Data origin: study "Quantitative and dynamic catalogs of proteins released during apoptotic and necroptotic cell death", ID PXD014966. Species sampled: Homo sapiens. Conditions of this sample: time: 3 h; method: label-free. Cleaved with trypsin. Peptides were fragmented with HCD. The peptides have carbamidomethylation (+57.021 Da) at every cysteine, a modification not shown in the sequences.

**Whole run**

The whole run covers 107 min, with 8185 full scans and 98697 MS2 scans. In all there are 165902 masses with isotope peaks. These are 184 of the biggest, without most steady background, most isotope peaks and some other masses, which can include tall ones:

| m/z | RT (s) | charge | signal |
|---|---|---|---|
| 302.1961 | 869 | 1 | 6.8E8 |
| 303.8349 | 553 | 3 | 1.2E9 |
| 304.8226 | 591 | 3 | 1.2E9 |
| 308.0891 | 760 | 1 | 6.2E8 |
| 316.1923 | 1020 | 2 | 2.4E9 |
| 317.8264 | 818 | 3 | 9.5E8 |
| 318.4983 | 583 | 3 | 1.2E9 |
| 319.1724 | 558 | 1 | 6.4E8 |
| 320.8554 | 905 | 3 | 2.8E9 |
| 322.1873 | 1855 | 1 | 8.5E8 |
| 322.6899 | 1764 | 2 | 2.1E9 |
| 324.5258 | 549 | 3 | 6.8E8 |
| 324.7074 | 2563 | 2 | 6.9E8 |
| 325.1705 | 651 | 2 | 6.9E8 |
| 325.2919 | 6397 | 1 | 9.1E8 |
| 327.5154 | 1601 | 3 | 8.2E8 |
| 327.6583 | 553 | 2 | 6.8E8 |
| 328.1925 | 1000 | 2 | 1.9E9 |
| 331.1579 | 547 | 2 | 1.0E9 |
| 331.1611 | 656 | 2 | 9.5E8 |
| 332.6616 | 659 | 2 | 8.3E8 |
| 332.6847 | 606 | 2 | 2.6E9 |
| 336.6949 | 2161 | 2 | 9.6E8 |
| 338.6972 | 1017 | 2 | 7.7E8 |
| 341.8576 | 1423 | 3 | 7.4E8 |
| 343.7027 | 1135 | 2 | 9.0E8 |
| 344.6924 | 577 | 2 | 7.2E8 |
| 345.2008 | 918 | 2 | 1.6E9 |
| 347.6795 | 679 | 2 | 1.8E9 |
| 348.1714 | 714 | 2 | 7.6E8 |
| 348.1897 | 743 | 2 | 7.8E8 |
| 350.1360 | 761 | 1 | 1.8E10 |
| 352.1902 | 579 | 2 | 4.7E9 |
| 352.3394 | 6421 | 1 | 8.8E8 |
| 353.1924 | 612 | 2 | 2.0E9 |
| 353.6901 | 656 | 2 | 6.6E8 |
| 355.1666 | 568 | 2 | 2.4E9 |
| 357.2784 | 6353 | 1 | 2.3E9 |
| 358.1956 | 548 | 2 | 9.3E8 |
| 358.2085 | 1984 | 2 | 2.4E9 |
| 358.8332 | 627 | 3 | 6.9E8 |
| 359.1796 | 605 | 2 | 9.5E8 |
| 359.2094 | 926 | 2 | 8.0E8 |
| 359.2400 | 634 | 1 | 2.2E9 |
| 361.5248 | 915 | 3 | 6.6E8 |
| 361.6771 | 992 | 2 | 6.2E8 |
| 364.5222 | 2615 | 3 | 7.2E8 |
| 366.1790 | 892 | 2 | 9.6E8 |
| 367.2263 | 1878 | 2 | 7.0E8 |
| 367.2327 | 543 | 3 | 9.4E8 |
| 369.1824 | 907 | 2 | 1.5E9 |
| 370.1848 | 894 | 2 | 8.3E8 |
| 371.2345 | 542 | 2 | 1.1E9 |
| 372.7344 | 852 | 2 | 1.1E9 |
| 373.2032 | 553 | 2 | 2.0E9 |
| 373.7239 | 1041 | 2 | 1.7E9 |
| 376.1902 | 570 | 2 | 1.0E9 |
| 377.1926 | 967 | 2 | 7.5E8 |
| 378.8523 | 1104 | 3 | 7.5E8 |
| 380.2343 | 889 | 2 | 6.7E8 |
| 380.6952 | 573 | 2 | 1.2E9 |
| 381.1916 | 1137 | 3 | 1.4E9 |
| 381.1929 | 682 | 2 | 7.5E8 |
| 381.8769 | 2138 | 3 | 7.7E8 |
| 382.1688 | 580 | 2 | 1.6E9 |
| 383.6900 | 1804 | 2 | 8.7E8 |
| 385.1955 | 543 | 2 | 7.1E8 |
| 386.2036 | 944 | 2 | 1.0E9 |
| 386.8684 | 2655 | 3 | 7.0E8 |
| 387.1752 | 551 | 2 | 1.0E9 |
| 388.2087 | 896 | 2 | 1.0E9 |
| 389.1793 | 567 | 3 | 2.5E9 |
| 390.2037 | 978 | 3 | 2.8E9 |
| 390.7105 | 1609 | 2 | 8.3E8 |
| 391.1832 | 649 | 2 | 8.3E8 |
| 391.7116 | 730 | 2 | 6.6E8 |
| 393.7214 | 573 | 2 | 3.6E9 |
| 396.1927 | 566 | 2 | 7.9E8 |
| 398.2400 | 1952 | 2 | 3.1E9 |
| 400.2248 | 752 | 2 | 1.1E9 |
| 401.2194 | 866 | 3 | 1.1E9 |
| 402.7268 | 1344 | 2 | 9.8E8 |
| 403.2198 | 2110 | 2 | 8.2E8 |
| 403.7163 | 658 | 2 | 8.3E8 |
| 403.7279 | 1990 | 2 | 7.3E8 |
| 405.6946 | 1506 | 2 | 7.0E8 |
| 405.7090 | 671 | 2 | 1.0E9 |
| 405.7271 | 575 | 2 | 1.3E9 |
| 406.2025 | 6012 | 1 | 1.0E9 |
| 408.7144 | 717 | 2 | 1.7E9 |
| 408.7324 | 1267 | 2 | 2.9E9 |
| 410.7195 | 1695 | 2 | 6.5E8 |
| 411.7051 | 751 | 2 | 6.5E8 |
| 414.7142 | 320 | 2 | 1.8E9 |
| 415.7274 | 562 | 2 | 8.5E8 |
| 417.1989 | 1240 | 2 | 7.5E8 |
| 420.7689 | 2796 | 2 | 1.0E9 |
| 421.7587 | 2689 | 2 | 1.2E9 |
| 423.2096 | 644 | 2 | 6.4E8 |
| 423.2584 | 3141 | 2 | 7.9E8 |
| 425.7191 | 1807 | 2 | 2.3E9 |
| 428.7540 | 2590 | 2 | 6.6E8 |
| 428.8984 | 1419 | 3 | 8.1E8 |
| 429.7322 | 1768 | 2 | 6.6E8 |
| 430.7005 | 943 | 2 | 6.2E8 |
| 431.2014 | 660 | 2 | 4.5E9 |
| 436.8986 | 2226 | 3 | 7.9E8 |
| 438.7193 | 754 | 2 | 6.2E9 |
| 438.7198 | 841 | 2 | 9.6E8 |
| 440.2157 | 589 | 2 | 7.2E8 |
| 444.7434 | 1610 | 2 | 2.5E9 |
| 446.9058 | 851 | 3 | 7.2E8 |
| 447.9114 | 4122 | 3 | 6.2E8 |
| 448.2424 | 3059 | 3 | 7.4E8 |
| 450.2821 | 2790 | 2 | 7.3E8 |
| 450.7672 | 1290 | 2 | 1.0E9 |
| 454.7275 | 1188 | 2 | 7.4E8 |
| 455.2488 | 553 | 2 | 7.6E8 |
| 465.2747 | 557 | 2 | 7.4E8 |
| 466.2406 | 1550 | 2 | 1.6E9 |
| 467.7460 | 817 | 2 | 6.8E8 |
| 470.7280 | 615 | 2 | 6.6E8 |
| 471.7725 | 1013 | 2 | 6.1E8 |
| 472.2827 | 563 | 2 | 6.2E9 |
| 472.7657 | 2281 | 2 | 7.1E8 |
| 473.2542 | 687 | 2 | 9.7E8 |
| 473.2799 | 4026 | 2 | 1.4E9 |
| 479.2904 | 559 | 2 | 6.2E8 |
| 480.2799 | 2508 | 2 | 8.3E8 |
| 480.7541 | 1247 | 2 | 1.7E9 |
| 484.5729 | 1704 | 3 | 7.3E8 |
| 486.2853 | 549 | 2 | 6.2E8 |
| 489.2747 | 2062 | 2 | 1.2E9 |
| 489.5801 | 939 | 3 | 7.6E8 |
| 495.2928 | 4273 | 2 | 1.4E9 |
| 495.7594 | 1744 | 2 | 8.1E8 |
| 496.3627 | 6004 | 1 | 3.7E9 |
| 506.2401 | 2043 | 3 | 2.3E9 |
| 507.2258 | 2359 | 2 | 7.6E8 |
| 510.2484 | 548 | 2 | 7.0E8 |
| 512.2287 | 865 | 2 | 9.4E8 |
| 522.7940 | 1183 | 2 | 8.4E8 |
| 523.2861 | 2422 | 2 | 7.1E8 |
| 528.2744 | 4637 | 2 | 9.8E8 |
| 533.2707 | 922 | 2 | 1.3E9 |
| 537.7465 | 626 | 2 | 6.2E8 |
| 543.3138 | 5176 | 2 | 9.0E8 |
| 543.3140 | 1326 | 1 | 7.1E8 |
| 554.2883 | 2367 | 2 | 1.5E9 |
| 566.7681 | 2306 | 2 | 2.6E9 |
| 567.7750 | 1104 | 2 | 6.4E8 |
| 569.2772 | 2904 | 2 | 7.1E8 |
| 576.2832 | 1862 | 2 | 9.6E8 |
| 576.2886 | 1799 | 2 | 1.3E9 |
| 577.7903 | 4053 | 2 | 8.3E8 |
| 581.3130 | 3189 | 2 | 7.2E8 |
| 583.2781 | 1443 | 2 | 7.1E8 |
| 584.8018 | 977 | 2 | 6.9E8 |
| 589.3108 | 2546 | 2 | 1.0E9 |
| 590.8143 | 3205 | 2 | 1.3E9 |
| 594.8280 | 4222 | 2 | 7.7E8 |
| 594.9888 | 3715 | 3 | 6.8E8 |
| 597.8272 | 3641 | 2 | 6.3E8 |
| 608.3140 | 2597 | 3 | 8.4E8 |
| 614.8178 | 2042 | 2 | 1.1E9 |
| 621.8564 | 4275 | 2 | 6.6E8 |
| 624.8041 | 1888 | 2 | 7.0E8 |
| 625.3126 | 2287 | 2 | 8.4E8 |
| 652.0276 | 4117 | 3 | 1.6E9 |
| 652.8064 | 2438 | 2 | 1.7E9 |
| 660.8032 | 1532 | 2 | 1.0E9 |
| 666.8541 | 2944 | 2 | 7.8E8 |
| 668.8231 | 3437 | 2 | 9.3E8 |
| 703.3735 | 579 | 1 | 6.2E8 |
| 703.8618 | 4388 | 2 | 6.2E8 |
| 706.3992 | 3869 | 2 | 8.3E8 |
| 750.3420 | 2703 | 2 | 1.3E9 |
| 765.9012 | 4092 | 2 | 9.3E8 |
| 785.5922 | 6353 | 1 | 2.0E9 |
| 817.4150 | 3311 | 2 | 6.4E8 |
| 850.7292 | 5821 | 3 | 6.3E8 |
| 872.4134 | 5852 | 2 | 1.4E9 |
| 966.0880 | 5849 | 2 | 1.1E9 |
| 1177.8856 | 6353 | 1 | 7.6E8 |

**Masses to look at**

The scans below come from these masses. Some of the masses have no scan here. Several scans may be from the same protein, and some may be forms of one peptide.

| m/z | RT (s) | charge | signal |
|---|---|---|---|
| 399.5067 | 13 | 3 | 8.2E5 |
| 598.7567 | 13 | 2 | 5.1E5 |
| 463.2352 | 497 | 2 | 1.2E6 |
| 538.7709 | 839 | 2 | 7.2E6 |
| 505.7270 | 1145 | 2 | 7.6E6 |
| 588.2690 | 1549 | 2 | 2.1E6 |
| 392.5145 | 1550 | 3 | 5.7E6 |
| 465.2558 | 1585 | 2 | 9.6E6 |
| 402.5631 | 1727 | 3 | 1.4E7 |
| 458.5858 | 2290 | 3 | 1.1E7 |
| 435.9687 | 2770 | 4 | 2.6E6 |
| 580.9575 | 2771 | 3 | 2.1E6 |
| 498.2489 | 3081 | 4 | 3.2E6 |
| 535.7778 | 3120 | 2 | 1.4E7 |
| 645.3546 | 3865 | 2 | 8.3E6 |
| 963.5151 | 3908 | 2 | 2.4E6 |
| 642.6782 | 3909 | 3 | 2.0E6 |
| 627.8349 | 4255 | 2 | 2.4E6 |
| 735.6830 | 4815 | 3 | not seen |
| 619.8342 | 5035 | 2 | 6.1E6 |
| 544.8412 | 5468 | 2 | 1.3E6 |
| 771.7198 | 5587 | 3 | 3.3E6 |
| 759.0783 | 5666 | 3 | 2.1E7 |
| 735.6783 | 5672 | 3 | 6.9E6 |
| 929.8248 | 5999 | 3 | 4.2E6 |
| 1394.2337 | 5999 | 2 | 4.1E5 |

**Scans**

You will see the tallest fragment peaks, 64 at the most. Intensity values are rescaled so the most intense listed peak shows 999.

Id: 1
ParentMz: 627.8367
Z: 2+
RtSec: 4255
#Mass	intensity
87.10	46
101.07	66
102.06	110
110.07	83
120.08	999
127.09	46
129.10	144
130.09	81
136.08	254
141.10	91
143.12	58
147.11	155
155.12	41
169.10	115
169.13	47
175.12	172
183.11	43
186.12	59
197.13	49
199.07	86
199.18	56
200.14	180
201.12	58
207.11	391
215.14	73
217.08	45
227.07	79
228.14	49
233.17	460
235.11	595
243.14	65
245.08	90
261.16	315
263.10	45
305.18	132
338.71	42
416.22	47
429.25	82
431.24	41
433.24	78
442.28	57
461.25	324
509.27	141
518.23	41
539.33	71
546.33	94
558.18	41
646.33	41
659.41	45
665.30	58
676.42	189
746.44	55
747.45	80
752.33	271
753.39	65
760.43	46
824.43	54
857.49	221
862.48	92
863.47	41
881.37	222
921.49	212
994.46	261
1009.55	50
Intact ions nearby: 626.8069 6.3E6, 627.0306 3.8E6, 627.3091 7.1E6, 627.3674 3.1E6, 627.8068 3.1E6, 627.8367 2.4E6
Ions assigned:
147.11  y1
753.39  y6
824.43  y7
921.49  y8
461.25  y8^2
235.11  b2
129.10  y1-18
130.09  y1-17
760.43  y7-64
857.49  y8-64
429.25  y8-64^2
207.11  a2
101.07  imm. Q
120.08  imm. F
136.08  imm. Y
Putative IDs:
#1 AYVPALQM(+15.99)AFK: 90%
Protein: DNA-dependent protein kinase catalytic subunit (PRKDC, P78527)
Another precursor seems to contribute: EDFDSLLQSAK, charge 2, m/z 626.81; its peaks: b2 245.08, y3 305.18, y4 433.24, y5 546.33, y6 659.41, y7 746.44

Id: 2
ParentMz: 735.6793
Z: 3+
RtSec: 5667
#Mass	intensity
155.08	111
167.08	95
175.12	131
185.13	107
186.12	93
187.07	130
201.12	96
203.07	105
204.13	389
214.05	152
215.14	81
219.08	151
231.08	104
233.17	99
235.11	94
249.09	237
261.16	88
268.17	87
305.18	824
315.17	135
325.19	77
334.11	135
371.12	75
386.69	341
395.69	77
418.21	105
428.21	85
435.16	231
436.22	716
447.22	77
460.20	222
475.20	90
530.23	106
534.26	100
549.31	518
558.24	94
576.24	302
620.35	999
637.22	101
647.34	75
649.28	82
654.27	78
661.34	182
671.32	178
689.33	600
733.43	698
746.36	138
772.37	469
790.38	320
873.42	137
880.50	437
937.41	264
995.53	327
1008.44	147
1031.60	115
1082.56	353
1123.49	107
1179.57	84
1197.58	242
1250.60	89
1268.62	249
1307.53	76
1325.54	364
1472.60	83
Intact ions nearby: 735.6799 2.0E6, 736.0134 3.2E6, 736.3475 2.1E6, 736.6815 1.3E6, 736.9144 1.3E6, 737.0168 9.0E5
Ions assigned:
204.13  y2
305.18  y3
436.22  y4
549.31  y5
620.35  y6
733.43  y7
880.50  y8
995.53  y9
1082.56  y10
1197.58  y11
1268.62  y12
315.17  b3
475.20  b4
576.24  b5
689.33  b6
790.38  b7
395.69  b7^2
937.41  b8
1008.44  b9
1123.49  b10
1325.54  b12
1472.60  b13
186.12  y2-18
418.21  y4-18
1179.57  y11-18
558.24  b5-18
671.32  b6-18
772.37  b7-18
386.69  b7-18^2
873.42  b8-64
460.20  b8-18^2
1307.53  b12-18
654.27  b12-18^2
661.34  a6
185.13  int LA
187.07  int AD
203.07  int DS
215.14  int TI
219.08  int M(+15.99)A
231.08  int TM(+15.99)-18
233.17  int FL-28
249.09  int TM(+15.99)
261.16  int FL
334.11  int M(+15.99)AD
435.16  int TM(+15.99)AD
447.22  int DFLA
Putative IDs:
#1 KADCTITM(+15.99)ADSDFLALMTGK: 99%
Protein: Sterol carrier protein 2 (SCP2, P22307)

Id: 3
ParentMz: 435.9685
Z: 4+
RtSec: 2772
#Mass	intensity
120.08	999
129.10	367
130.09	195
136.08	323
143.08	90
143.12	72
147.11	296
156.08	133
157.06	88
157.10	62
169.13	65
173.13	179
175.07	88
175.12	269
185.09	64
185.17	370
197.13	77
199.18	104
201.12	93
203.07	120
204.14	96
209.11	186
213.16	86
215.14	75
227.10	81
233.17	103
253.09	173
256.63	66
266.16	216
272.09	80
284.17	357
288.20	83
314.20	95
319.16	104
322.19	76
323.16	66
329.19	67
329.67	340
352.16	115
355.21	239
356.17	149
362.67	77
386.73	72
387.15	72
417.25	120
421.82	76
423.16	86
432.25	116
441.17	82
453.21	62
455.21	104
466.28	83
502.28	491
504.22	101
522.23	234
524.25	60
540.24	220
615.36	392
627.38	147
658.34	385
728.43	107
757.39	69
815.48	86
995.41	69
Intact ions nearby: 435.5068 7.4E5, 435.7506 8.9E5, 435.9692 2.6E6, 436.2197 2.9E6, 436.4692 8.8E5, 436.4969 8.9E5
Ions assigned:
147.11  y1
284.17  y2
355.21  y3
502.28  y4
615.36  y5
815.48  y7
352.16  b3
453.21  b4
540.24  b5
362.67  b7^2
129.10  y1-18
130.09  y1-17
266.16  y2-18
522.23  b5-18
995.41  b10-18
356.17  int FAH
387.15  int PSSD
441.17  int DHTS
120.08  imm. F
Putative IDs:
#1 VDHTSPSSDSLLFAHK: 99%
Protein: DNA-dependent protein kinase catalytic subunit (PRKDC, P78527)

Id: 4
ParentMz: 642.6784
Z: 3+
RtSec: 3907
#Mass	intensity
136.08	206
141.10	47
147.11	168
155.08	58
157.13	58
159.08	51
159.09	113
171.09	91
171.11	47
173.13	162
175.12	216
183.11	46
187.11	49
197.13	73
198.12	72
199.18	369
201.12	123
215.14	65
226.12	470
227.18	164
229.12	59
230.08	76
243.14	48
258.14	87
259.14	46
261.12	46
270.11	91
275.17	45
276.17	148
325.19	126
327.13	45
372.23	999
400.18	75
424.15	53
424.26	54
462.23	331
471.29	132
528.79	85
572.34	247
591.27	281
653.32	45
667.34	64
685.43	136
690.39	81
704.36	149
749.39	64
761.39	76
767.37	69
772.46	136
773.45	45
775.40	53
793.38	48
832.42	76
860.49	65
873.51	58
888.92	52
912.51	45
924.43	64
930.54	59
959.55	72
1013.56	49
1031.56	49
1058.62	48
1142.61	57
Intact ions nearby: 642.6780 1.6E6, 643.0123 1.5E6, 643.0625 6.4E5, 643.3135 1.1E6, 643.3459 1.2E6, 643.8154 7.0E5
Ions assigned:
147.11  y1
275.17  y2
372.23  y3
471.29  y4
572.34  y5
685.43  y6
772.46  y7
873.51  y8
930.54  y9
1031.56  y10
227.18  b2
667.34  b7
258.14  y2-17
912.51  y9-18
1013.56  y10-18
1142.61  y11-18
749.39  b8-17
199.18  a2
270.11  int PGD
325.19  int VPQ
327.13  int GPGD
Putative IDs:
#1 LLNGPGDVETGTSITVPQK: 99%
Protein: Putative divalent cation/proton antiporter TMEM165 (TMEM165, Q9HC07)

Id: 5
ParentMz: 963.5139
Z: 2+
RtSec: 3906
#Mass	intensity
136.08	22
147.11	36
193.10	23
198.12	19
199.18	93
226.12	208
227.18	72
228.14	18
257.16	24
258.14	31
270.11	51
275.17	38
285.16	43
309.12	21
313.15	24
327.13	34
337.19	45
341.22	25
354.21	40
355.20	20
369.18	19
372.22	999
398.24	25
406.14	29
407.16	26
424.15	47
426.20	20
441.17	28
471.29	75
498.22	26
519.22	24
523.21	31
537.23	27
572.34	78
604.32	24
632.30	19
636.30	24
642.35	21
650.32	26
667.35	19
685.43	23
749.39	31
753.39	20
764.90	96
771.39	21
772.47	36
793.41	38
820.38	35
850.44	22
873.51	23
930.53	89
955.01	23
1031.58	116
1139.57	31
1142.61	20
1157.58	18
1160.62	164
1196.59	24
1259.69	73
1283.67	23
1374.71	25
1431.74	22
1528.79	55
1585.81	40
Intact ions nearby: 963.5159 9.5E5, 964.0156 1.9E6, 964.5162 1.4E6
The same neutral mass as scan 4, in a different charge state and at about the same time. The peaks in common include scan 4's y2, y3, y4, y5, y6, y8, y9 and y10.
Ions assigned:
147.11  y1
275.17  y2
372.22  y3
471.29  y4
572.34  y5
685.43  y6
873.51  y8
930.53  y9
1031.58  y10
1160.62  y11
1259.69  y12
1374.71  y13
1431.74  y14
1528.79  y15
764.90  y15^2
1585.81  y16
793.41  y16^2
850.44  y17^2
227.18  b2
341.22  b3
398.24  b4
667.35  b7
257.16  y2-18
258.14  y2-17
354.21  y3-18
355.20  y3-17
1142.61  y11-18
650.32  b7-17
749.39  b8-17
199.18  a2
198.12  int PQ-28
226.12  int PQ
228.14  int LN
270.11  int PGD
285.16  int LNG
327.13  int GPGD
369.18  int PGDV
498.22  int PGDVE
Putative IDs:
#1 LLNGPGDVETGTSITVPQK: 99%
Protein: Putative divalent cation/proton antiporter TMEM165 (TMEM165, Q9HC07)

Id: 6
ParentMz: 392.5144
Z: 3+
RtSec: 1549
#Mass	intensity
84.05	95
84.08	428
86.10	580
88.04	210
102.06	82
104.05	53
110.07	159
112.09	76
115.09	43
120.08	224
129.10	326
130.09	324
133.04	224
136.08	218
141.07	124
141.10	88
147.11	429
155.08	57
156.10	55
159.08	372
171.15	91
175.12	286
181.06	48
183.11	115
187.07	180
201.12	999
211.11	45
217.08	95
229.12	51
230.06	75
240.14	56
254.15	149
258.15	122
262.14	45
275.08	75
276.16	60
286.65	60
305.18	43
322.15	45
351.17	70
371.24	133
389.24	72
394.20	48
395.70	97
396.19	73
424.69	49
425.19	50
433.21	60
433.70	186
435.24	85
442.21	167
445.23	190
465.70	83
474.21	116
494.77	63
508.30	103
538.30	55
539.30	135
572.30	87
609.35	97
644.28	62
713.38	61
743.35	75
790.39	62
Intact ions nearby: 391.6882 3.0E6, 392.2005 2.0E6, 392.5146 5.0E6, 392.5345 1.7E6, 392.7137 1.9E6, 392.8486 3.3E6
Ions assigned:
175.12  y1
322.15  y2
435.24  y3
572.30  y4
286.65  y4^2
394.20  y6^2
474.21  y7^2
229.12  b2
371.24  y3-64
508.30  y4-64
609.35  y5-64
442.21  y7-64^2
465.70  y7-17^2
211.11  b2-18
88.04  a1
201.12  a2
86.10  imm. L/I
104.05  imm. M
110.07  imm. H
112.09  imm. R-17
133.04  imm. C(cam)
Putative IDs:
#1 DLCNTHLM(+15.99)R: 99%
Protein: DNA-dependent protein kinase catalytic subunit (PRKDC, P78527)

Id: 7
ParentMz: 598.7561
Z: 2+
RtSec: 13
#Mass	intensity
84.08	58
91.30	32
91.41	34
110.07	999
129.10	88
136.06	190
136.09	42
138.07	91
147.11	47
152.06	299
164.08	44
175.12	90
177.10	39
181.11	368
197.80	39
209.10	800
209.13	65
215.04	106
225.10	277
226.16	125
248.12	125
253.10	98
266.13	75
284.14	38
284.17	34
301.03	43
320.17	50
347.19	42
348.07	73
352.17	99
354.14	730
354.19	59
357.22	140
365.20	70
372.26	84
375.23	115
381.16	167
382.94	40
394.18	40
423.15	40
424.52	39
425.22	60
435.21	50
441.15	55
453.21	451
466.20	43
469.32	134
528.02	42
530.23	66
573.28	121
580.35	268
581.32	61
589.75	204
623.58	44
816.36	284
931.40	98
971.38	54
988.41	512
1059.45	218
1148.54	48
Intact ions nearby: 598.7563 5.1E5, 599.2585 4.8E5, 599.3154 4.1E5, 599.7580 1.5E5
Ions assigned:
175.12  y1
573.28  y5
816.36  y7
931.40  y8
466.20  y8^2
988.41  y9
1059.45  y10
530.23  y10^2
209.10  b2
266.13  b3
381.16  b4
971.38  y9-17
248.12  b3-18
181.11  a2
589.75  p-18^2
225.10  int SH
354.14  int ESH
110.07  imm. H
Putative IDs:
#1 HAGN(+0.98)NESHSSR: 99%
Protein: Phosphatidylserine synthase 1 (PTDSS1, P48651)

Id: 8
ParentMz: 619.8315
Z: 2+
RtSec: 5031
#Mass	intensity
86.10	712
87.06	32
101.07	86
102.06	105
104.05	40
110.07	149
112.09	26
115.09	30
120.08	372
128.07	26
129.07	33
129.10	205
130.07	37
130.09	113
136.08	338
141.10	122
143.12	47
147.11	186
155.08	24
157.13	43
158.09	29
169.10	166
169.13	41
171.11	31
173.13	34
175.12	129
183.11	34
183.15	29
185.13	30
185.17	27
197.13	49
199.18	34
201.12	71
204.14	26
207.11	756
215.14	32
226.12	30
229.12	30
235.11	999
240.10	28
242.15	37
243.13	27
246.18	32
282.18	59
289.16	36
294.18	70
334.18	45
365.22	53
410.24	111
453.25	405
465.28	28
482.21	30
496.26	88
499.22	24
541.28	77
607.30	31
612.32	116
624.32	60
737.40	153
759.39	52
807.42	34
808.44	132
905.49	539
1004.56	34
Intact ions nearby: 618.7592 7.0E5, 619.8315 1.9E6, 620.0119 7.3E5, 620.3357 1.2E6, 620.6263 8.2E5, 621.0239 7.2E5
Compared with scan 1, the neutral mass is about 16.01 Da lighter. Recurring here: that scan's b2 and y1. Moved by the same mass, divided by the ion's charge: that scan's y8 to 905.49, y8^2 to 453.25.
Ions assigned:
147.11  y1
294.18  y2
365.22  y3
496.26  y4
624.32  y5
737.40  y6
808.44  y7
905.49  y8
453.25  y8^2
1004.56  y9
235.11  b2
334.18  b3
129.10  y1-18
130.09  y1-17
607.30  y5-17
207.11  a2
141.10  int PA-28
157.13  int AL-28
169.10  int PA
169.13  int VP-28
185.13  int AL
197.13  int VP
242.15  int LQ
282.18  int PAL
410.24  int PALQ
541.28  int PALQM
612.32  int PALQMA
86.10  imm. L/I
101.07  imm. Q
104.05  imm. M
120.08  imm. F
136.08  imm. Y
Putative IDs:
#1 AYVPALQMAFK: 99%
Protein: DNA-dependent protein kinase catalytic subunit (PRKDC, P78527)

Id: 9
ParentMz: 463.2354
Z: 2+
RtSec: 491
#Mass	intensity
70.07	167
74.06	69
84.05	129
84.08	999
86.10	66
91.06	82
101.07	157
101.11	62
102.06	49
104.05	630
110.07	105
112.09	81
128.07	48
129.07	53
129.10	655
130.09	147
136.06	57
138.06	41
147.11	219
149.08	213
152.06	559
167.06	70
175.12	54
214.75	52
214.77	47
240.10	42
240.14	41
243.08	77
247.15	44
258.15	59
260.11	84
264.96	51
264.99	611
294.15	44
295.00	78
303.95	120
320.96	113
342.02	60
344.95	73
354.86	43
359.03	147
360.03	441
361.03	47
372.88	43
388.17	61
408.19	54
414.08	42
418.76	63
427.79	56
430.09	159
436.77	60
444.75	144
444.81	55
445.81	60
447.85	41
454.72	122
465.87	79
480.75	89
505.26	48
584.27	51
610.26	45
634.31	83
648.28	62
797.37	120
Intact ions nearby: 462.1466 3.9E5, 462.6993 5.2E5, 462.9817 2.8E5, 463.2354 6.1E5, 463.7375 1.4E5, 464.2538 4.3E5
Ions assigned:
147.11  y1
505.26  y4
634.31  y5
797.37  y6
129.10  y1-18
130.09  y1-17
258.15  y2-17
101.11  a1
454.72  p-17^2
74.06  imm. T
84.05  imm. E-18
84.08  imm. K-17
101.07  imm. Q
102.06  imm. E
Putative IDs:
#1 KYEETQK: 90%
Protein: Centrosomal protein of 55 kDa (CEP55, Q53EZ4)

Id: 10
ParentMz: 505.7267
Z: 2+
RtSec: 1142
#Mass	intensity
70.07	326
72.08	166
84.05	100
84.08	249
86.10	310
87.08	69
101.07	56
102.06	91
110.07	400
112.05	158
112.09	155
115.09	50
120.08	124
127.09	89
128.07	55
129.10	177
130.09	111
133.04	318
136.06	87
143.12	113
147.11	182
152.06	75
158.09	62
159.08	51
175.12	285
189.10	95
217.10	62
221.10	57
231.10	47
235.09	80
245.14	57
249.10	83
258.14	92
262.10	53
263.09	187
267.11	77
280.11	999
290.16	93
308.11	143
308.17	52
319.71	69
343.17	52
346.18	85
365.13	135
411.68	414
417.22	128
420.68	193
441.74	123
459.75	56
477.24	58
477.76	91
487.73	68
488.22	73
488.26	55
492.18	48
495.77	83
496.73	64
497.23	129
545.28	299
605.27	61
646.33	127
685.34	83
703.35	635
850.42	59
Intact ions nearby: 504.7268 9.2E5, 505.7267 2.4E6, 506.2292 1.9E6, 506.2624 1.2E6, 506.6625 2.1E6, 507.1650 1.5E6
Ions assigned:
175.12  y1
346.18  y3
417.22  y4
488.26  y5
545.28  y6
646.33  y7
703.35  y8
850.42  y9
308.11  b2
365.13  b3
158.09  y1-17
685.34  y8-18
343.17  y8-18^2
133.04  a1
280.11  a2
496.73  p-18^2
112.09  imm. R-17
120.08  imm. F
Putative IDs:
#1 CFGTGAAGNR: 99%
Protein: DNA-dependent protein kinase catalytic subunit (PRKDC, P78527)

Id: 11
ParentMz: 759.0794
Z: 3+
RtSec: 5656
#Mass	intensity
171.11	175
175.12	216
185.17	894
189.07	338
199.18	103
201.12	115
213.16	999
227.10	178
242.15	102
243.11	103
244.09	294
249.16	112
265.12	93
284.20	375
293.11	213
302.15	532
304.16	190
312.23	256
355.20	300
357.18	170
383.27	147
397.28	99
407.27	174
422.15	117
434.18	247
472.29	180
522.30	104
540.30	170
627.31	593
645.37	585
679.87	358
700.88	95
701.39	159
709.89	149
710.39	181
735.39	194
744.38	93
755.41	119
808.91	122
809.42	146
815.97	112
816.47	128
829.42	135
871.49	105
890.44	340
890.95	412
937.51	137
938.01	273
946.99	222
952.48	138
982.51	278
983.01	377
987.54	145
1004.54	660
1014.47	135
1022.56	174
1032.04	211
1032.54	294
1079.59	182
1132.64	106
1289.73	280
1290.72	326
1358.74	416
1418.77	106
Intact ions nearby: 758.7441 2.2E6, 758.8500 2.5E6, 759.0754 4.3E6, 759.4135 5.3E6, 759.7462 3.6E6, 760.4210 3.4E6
Ions assigned:
407.27  y3
522.30  y4
1004.54  y9
1132.64  y10
1358.74  y12
679.87  y12^2
744.38  y13^2
808.91  y14^2
890.44  y15^2
946.99  y16^2
982.51  y17^2
1032.04  y18^2
213.16  b2
312.23  b3
383.27  b4
735.39  y13-18^2
185.17  a2
284.20  int LVA
355.20  int PEK
397.28  int LVAL
422.15  int YEE
890.95  y15^2 13C
1032.54  y18^2 13C
Putative IDs:
#1 VLVALYEEPEKPNSALDFLK: 99%
Protein: c-Myc-binding protein (MYCBP, Q99417)
Another precursor seems to contribute: MGLVDQLVEPLGPGLKPPEER, charge 3, m/z 758.74; its peaks: y1 175.12, b2 189.07, b3 302.15, y2 304.16, y5 627.31, y6 755.41, y9 1022.56, y10 1079.59, y12 1289.73, y13 1418.77

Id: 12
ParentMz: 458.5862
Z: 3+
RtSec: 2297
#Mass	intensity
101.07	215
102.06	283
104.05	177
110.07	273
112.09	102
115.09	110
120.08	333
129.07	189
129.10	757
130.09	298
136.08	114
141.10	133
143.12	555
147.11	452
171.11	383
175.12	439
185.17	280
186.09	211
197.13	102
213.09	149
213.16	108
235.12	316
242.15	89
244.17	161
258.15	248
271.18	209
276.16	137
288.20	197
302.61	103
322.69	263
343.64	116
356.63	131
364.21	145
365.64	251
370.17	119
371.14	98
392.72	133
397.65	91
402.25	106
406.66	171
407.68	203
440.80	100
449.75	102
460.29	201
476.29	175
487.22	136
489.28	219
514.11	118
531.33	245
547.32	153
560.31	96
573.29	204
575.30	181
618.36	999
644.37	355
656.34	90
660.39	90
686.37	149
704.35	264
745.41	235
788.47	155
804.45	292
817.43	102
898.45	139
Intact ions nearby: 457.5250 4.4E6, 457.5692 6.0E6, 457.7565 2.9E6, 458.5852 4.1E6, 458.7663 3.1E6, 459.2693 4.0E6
Ions assigned:
147.11  y1
276.16  y2
573.29  y5
686.37  y6
898.45  y8
476.29  b4
449.75  b8^2
129.10  y1-18
130.09  y1-17
258.15  y2-18
392.72  b7-17^2
102.06  imm. E
110.07  imm. H
Putative IDs:
#1 KLPHPDLPAEEK: 99%
Protein: Ubiquitin carboxyl-terminal hydrolase 39 (USP39, Q53GS9)

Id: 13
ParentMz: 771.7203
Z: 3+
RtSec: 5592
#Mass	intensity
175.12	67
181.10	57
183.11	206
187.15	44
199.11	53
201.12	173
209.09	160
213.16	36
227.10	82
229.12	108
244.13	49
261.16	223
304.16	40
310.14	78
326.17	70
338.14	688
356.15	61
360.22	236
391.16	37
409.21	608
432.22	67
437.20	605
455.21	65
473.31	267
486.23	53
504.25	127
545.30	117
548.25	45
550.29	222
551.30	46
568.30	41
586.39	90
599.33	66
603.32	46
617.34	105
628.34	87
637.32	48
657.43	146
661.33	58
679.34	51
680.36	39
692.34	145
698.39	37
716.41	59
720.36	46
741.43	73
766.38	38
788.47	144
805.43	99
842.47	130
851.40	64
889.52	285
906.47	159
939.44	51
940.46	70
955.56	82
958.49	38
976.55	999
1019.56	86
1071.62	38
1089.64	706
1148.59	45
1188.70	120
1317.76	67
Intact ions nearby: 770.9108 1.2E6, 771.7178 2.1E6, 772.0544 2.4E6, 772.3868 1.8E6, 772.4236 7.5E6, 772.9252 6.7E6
Ions assigned:
175.12  y1
304.16  y2
432.22  y3
545.30  y4
692.34  y5
805.43  y6
906.47  y7
1019.56  y8
720.36  y18^3
679.34  b6
766.38  b7
628.34  y5-64
741.43  y6-64
842.47  y7-64
955.56  y8-64
548.25  b5-18
661.33  b6-18
Putative IDs:
#1 GPFTYISPSNTELTLM(+15.99)IQER: 90%
Protein: Adhesion G protein-coupled receptor E5 (ADGRE5, P48960)

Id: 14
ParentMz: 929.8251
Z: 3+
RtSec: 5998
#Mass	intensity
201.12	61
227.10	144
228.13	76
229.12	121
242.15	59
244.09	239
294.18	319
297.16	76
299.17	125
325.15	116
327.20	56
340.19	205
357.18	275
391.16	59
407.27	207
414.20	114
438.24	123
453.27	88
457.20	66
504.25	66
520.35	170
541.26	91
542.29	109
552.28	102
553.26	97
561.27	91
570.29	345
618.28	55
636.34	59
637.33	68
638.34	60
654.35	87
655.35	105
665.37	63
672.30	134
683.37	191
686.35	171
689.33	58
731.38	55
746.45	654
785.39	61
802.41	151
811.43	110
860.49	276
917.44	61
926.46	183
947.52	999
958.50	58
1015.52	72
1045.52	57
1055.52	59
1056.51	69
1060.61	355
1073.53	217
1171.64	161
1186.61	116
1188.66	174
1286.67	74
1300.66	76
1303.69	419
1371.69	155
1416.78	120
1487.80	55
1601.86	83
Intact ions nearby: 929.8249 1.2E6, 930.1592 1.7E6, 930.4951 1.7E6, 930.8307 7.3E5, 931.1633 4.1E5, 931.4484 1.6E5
Ions assigned:
294.18  y2
407.27  y3
520.35  y4
746.45  y6
860.49  y7
947.52  y8
1060.61  y9
1188.66  y10
1303.69  y11
1416.78  y12
1487.80  y13
1601.86  y14
229.12  b2
357.18  b3
414.20  b4
570.29  b6
683.37  b7
811.43  b8
926.46  b9
1073.53  b10
1186.61  b11
1300.66  b12
1371.69  b13
1171.64  y10-17
1286.67  y11-17
552.28  b6-18
553.26  b6-17
665.37  b7-18
1055.52  b10-18
1056.51  b10-17
201.12  a2
542.29  a6
227.10  int PE
228.13  int IN
242.15  int IQ
244.09  int DQ
299.17  int INA
327.20  int GGVI
340.19  int PEL
391.16  int QDF
453.27  int PELL
504.25  int IQDF
Putative IDs:
#1 LDQGGVIQDFINALDQLSNPELLFK: 99%
Protein: DNA-dependent protein kinase catalytic subunit (PRKDC, P78527)

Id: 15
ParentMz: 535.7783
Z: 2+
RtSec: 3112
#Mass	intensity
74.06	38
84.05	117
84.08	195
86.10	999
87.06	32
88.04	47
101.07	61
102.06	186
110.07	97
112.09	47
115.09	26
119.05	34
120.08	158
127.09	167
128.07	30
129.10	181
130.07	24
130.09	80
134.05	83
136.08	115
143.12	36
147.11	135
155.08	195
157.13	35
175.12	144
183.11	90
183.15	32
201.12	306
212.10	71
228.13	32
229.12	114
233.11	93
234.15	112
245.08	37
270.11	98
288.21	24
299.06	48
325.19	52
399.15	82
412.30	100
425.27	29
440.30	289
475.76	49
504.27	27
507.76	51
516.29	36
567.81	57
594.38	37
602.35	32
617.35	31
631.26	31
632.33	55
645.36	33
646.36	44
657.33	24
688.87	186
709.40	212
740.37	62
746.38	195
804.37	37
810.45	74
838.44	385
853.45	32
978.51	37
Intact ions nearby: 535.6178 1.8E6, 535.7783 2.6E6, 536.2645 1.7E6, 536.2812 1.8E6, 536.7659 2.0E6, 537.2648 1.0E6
Ions assigned:
134.05  y1
233.11  y2
631.26  y6
440.30  b4
594.38  b6
709.40  b7
838.44  b8
412.30  a4
810.45  a8
270.11  int PGD
325.19  int GLPG
399.15  int PGDE
84.05  imm. E-18
86.10  imm. L/I
88.04  imm. D
102.06  imm. E
112.09  imm. R-17
Putative IDs:
#1 RLGLPGDEVD: 98%
Protein: DNA-dependent protein kinase catalytic subunit (PRKDC, P78527)

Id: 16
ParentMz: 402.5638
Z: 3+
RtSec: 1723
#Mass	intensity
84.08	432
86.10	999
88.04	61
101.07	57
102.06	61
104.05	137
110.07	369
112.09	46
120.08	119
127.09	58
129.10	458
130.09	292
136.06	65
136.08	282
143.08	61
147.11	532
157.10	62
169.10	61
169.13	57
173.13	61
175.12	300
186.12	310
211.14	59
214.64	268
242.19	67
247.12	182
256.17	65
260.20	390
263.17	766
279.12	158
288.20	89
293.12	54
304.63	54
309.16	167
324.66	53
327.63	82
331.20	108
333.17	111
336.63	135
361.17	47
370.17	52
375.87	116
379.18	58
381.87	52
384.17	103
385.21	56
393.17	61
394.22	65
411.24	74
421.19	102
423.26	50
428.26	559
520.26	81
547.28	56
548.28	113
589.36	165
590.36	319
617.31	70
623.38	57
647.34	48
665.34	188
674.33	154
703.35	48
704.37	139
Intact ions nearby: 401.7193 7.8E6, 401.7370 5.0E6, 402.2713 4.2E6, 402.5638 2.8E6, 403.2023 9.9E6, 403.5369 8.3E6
Ions assigned:
175.12  y1
428.26  y4
214.64  y4^2
186.12  b2
394.22  b4
665.34  b7
333.17  b7^2
411.24  y4-17
169.10  b2-17
324.66  b7-17^2
84.08  imm. K-17
86.10  imm. L/I
88.04  imm. D
110.07  imm. H
112.09  imm. R-17
Putative IDs:
#1 KGHAVGDIPGVR: 99%
Protein: Small ribosomal subunit protein uS12 (RPS23, P62266)
Another precursor seems to contribute: MGPVMDR, charge 2, m/z 403.19; its peaks: y3 421.19, y4 520.26, y5 617.31, y6 674.33

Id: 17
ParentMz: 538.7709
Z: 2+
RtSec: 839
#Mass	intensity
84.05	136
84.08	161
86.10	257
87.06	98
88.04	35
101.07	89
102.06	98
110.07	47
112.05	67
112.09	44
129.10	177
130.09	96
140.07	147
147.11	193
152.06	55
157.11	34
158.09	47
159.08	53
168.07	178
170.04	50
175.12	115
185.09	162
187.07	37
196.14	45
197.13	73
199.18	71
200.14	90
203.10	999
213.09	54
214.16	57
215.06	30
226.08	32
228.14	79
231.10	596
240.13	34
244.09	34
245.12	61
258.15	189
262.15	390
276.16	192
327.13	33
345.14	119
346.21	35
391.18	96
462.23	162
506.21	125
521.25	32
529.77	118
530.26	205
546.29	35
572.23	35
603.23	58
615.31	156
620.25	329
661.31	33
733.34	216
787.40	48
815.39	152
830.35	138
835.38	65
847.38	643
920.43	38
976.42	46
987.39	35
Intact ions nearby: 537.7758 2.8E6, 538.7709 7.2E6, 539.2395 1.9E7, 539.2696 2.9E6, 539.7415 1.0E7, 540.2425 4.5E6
Ions assigned:
175.12  y1
262.15  y2
462.23  y4
920.43  y8
615.31  b5
815.39  b7
157.11  y1-18
158.09  y1-17
245.12  y2-17
787.40  a7
529.77  p-18^2
530.26  p-17^2
84.05  imm. E-18
86.10  imm. L/I
88.04  imm. D
102.06  imm. E
112.09  imm. R-17
Putative IDs:
#1 RELTDAESR: 99%
Protein: Transcription factor EB (TFEB, P19484)
Another precursor seems to contribute: TENLNDDEK, charge 2, m/z 539.24; its peaks: y1 147.11, b2 231.10, y2 276.16, b3 345.14, y3 391.18, y4 506.21, y5 620.25, y6 733.34, y7 847.38, y8 976.42

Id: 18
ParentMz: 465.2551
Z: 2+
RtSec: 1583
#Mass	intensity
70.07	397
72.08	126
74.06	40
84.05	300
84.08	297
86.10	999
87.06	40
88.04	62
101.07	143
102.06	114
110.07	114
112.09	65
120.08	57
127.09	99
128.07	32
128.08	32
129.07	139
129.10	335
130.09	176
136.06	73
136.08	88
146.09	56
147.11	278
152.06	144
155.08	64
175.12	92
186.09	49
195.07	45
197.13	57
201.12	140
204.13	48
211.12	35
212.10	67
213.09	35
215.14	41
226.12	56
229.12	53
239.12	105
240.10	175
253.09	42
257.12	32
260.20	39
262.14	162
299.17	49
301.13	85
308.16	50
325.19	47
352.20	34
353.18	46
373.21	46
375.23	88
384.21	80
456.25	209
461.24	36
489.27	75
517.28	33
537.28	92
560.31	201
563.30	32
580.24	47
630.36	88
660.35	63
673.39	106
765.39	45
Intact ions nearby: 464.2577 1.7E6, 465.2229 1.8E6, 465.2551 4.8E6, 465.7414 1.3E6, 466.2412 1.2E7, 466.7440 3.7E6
Ions assigned:
147.11  y1
262.14  y2
375.23  y3
489.27  y4
560.31  y5
673.39  y6
257.12  b2
129.10  y1-18
130.09  y1-17
239.12  b2-18
240.10  b2-17
352.20  b3-18
353.18  b3-17
537.28  b5-18
765.39  b7-18
101.07  a1
456.25  p-18^2
186.09  int AN
201.12  int LD-28
229.12  int LD
299.17  int IAN
84.05  imm. Q-17
84.08  imm. K-17
86.10  imm. L/I
87.06  imm. N
88.04  imm. D
Putative IDs:
#1 QQIANLDK: 99%
Protein: Ubiquitin carboxyl-terminal hydrolase 39 (USP39, Q53GS9)

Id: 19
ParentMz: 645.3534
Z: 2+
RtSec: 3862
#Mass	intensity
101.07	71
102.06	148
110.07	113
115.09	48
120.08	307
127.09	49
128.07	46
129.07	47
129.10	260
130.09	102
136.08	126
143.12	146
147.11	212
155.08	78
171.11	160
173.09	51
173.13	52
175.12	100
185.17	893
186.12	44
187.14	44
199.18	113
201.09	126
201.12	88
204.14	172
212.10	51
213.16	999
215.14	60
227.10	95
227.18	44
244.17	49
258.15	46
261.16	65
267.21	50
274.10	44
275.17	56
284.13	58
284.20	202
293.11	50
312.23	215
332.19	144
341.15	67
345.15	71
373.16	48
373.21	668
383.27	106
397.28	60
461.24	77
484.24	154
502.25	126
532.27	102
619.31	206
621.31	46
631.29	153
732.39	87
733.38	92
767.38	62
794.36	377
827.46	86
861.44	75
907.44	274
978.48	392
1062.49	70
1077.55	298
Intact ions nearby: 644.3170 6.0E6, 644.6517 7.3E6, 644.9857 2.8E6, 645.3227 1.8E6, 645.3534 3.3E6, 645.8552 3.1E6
Against scan 11, this peptide measures about 985.52 Da lighter. The peaks in common include scan 11's b2, b3 and b4. Moved by the same mass: scan 11's y10 to 147.11 (y1 here), y12 to 373.21 (y3 here).
Ions assigned:
147.11  y1
373.21  y3
502.25  y4
631.29  y5
794.36  y6
907.44  y7
978.48  y8
1077.55  y9
213.16  b2
312.23  b3
383.27  b4
129.10  y1-18
130.09  y1-17
258.15  y2-18
484.24  y4-18
185.17  a2
143.12  int VA-28
171.11  int VA
227.10  int EP
284.20  int LVA
293.11  int YE
397.28  int LVAL
102.06  imm. E
136.08  imm. Y
Putative IDs:
#1 VLVALYEEPEK: 99%
Protein: c-Myc-binding protein (MYCBP, Q99417)

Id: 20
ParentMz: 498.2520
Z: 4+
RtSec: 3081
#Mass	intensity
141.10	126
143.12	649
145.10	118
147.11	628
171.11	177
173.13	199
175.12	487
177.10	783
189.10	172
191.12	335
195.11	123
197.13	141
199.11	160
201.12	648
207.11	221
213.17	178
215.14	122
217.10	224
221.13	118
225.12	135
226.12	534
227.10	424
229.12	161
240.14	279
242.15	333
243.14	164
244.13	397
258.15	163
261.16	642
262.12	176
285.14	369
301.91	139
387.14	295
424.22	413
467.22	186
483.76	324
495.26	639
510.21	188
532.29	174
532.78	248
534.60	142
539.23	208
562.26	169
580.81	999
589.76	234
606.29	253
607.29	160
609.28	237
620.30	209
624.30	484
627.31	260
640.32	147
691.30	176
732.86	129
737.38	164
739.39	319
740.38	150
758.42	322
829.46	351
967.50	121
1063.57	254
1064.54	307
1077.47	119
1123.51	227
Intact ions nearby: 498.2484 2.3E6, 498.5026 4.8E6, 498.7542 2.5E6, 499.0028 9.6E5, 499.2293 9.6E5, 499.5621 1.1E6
Ions assigned:
147.11  y1
261.16  y2
424.22  y3
495.26  y4
624.30  y5
737.38  y6
1123.51  y9
562.26  y9^2
732.86  y12^2
534.60  y13^3
242.15  b2
640.32  b5
739.39  b6
627.31  b10^2
244.13  y2-17
606.29  y5-18
225.12  b2-17
387.14  int PEC
Putative IDs:
#1 LQFHNVKPECLEAYNK: 99%
Protein: Protein NipSnap homolog 2 (NIPSNAP2, O75323)

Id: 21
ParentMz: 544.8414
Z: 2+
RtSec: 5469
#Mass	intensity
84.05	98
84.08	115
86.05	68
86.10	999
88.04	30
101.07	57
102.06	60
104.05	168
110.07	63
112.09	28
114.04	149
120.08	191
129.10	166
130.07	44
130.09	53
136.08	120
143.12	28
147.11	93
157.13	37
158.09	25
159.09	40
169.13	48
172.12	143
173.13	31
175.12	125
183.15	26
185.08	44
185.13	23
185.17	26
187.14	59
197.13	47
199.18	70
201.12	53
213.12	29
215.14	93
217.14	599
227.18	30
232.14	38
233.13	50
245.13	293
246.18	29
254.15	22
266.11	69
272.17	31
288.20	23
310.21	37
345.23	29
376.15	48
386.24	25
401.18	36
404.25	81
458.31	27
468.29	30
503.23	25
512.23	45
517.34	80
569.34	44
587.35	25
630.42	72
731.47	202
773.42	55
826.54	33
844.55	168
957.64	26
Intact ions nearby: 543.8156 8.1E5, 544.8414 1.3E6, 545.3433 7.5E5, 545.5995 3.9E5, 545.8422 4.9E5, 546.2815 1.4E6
Ions assigned:
147.11  y1
246.18  y2
404.25  y4
517.34  y5
630.42  y6
731.47  y7
844.55  y8
957.64  y9
245.13  b2
129.10  y1-18
130.09  y1-17
386.24  y4-18
826.54  y8-18
217.14  a2
173.13  int TV-28
187.14  int IT-28
197.13  int IT-18
199.18  int LI-28
201.12  int TV
215.14  int IT
227.18  int LI
84.08  imm. K-17
86.10  imm. L/I
104.05  imm. M
Putative IDs:
#1 MLITILGTVK: 99%
Protein: Galectin-3 (LGALS3, P17931)

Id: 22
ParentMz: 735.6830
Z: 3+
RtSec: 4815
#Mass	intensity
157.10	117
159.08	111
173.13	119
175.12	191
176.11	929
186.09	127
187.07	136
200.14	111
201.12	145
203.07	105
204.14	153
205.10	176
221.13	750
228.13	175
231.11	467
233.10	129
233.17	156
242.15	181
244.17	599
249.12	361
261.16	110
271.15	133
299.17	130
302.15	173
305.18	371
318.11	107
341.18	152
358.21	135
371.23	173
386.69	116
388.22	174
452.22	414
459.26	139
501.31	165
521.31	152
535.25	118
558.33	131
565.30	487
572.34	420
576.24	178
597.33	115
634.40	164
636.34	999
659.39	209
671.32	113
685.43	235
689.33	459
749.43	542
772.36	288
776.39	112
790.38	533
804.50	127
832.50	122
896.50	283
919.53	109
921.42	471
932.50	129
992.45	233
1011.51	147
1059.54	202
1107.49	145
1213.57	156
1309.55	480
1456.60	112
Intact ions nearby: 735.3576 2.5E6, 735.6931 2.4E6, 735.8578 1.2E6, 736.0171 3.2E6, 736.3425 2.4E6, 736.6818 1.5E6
Same precursor as scan 2, but 14 min earlier. A modification may sit on another residue here, which would move the fragments between the two sites. Recurring here: that scan's b5, b6, b7, y2 and y3.
Ions assigned:
204.14  y2
305.18  y3
452.22  y4
565.30  y5
636.34  y6
749.43  y7
896.50  y8
1011.51  y9
1213.57  y11
200.14  b2
576.24  b5
689.33  b6
790.38  b7
921.42  b8
992.45  b9
1107.49  b10
1309.55  b12
1456.60  b13
388.22  y4-64
572.34  y6-64
685.43  y7-64
832.50  y8-64
671.32  b6-18
772.36  b7-18
386.69  b7-18^2
159.08  int TG
187.07  int AD
203.07  int DS
205.10  int TM-28
233.10  int TM
233.17  int FL-28
261.16  int FL
Putative IDs:
#1 KADCTITMADSDFLALM(+15.99)TGK: 99%
Protein: Sterol carrier protein 2 (SCP2, P22307)

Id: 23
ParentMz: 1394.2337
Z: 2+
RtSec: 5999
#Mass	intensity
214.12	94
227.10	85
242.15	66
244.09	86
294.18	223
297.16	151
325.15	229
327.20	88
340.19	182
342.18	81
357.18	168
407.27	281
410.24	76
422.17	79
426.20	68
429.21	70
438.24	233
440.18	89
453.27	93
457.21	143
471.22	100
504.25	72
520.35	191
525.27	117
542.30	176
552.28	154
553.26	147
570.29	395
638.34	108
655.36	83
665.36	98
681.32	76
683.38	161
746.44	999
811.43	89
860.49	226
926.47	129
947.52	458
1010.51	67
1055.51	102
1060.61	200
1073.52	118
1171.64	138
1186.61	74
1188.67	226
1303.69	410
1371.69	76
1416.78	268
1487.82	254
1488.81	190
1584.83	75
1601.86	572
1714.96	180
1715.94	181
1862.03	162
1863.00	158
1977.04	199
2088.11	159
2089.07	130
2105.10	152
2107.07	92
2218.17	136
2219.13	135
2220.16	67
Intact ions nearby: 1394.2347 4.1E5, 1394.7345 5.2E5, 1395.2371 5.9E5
Same neutral mass as scan 14, at another charge and at about the same time. The peaks in common include scan 14's y7, y8, y9, y10, y11, y12, y13 and y14.
Ions assigned:
294.18  y2
407.27  y3
520.35  y4
746.44  y6
860.49  y7
947.52  y8
1060.61  y9
1188.67  y10
1303.69  y11
1416.78  y12
1487.82  y13
1601.86  y14
1714.96  y15
1862.03  y16
1977.04  y17
2105.10  y18
2218.17  y19
357.18  b3
471.22  b5
570.29  b6
683.38  b7
811.43  b8
926.47  b9
1073.52  b10
1186.61  b11
1371.69  b13
1171.64  y10-17
1584.83  y14-17
552.28  b6-18
553.26  b6-17
665.36  b7-18
1055.51  b10-18
542.30  a6
214.12  int GGV
227.10  int PE
242.15  int IQ
244.09  int DQ
327.20  int GGVI
340.19  int PEL
342.18  int QGGV
453.27  int PELL
504.25  int IQDF
Putative IDs:
#1 LDQGGVIQDFINALDQLSNPELLFK: 99%
Protein: DNA-dependent protein kinase catalytic subunit (PRKDC, P78527)

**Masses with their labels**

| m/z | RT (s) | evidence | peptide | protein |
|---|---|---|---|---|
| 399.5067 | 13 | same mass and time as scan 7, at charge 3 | HAGN(+0.98)NESHSSR | PTDSS1 |
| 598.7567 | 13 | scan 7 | HAGN(+0.98)NESHSSR | PTDSS1 |
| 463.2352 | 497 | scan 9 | KYEETQK | CEP55 |
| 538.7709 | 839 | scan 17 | RELTDAESR | TFEB |
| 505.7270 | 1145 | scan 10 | CFGTGAAGNR | PRKDC |
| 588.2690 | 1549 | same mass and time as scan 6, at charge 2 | DLCNTHLM(+15.99)R | PRKDC |
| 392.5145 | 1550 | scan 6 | DLCNTHLM(+15.99)R | PRKDC |
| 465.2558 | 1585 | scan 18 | QQIANLDK | USP39 |
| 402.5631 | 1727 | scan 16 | KGHAVGDIPGVR | RPS23 |
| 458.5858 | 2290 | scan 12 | KLPHPDLPAEEK | USP39 |
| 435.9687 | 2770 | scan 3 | VDHTSPSSDSLLFAHK | PRKDC |
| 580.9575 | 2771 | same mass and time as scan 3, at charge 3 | VDHTSPSSDSLLFAHK | PRKDC |
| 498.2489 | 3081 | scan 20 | LQFHNVKPECLEAYNK | NIPSNAP2 |
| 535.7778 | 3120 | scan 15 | RLGLPGDEVD | PRKDC |
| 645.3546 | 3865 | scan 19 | VLVALYEEPEK | MYCBP |
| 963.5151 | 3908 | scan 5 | LLNGPGDVETGTSITVPQK | TMEM165 |
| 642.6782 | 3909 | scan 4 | LLNGPGDVETGTSITVPQK | TMEM165 |
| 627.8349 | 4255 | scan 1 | AYVPALQM(+15.99)AFK | PRKDC |
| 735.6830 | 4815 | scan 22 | KADCTITMADSDFLALM(+15.99)TGK | SCP2 |
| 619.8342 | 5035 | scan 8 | AYVPALQMAFK | PRKDC |
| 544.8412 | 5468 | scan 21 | MLITILGTVK | LGALS3 |
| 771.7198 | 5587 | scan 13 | GPFTYISPSNTELTLM(+15.99)IQER | ADGRE5 |
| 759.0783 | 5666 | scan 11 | VLVALYEEPEKPNSALDFLK | MYCBP |
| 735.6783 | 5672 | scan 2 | KADCTITM(+15.99)ADSDFLALMTGK | SCP2 |
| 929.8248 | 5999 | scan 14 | LDQGGVIQDFINALDQLSNPELLFK | PRKDC |
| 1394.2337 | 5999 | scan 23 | LDQGGVIQDFINALDQLSNPELLFK | PRKDC |

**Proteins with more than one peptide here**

- Scans 1, 3, 6, 8, 10, 14, 15 and 23: 6 peptides of DNA-dependent protein kinase catalytic subunit (PRKDC, P78527). These scans cover residues 747-757, 1312-1321, 1362-1370, 2668-2683, 2704-2713 and 3562-3586 of its 4128 residues.
- Scans 11 and 19: 2 peptides of c-Myc-binding protein (MYCBP, Q99417). These scans cover residues 30-49 of its 103 residues.
- Scans 12 and 18: 2 peptides of Ubiquitin carboxyl-terminal hydrolase 39 (USP39, Q53GS9). These scans cover residues 200-207 and 359-370 of its 565 residues.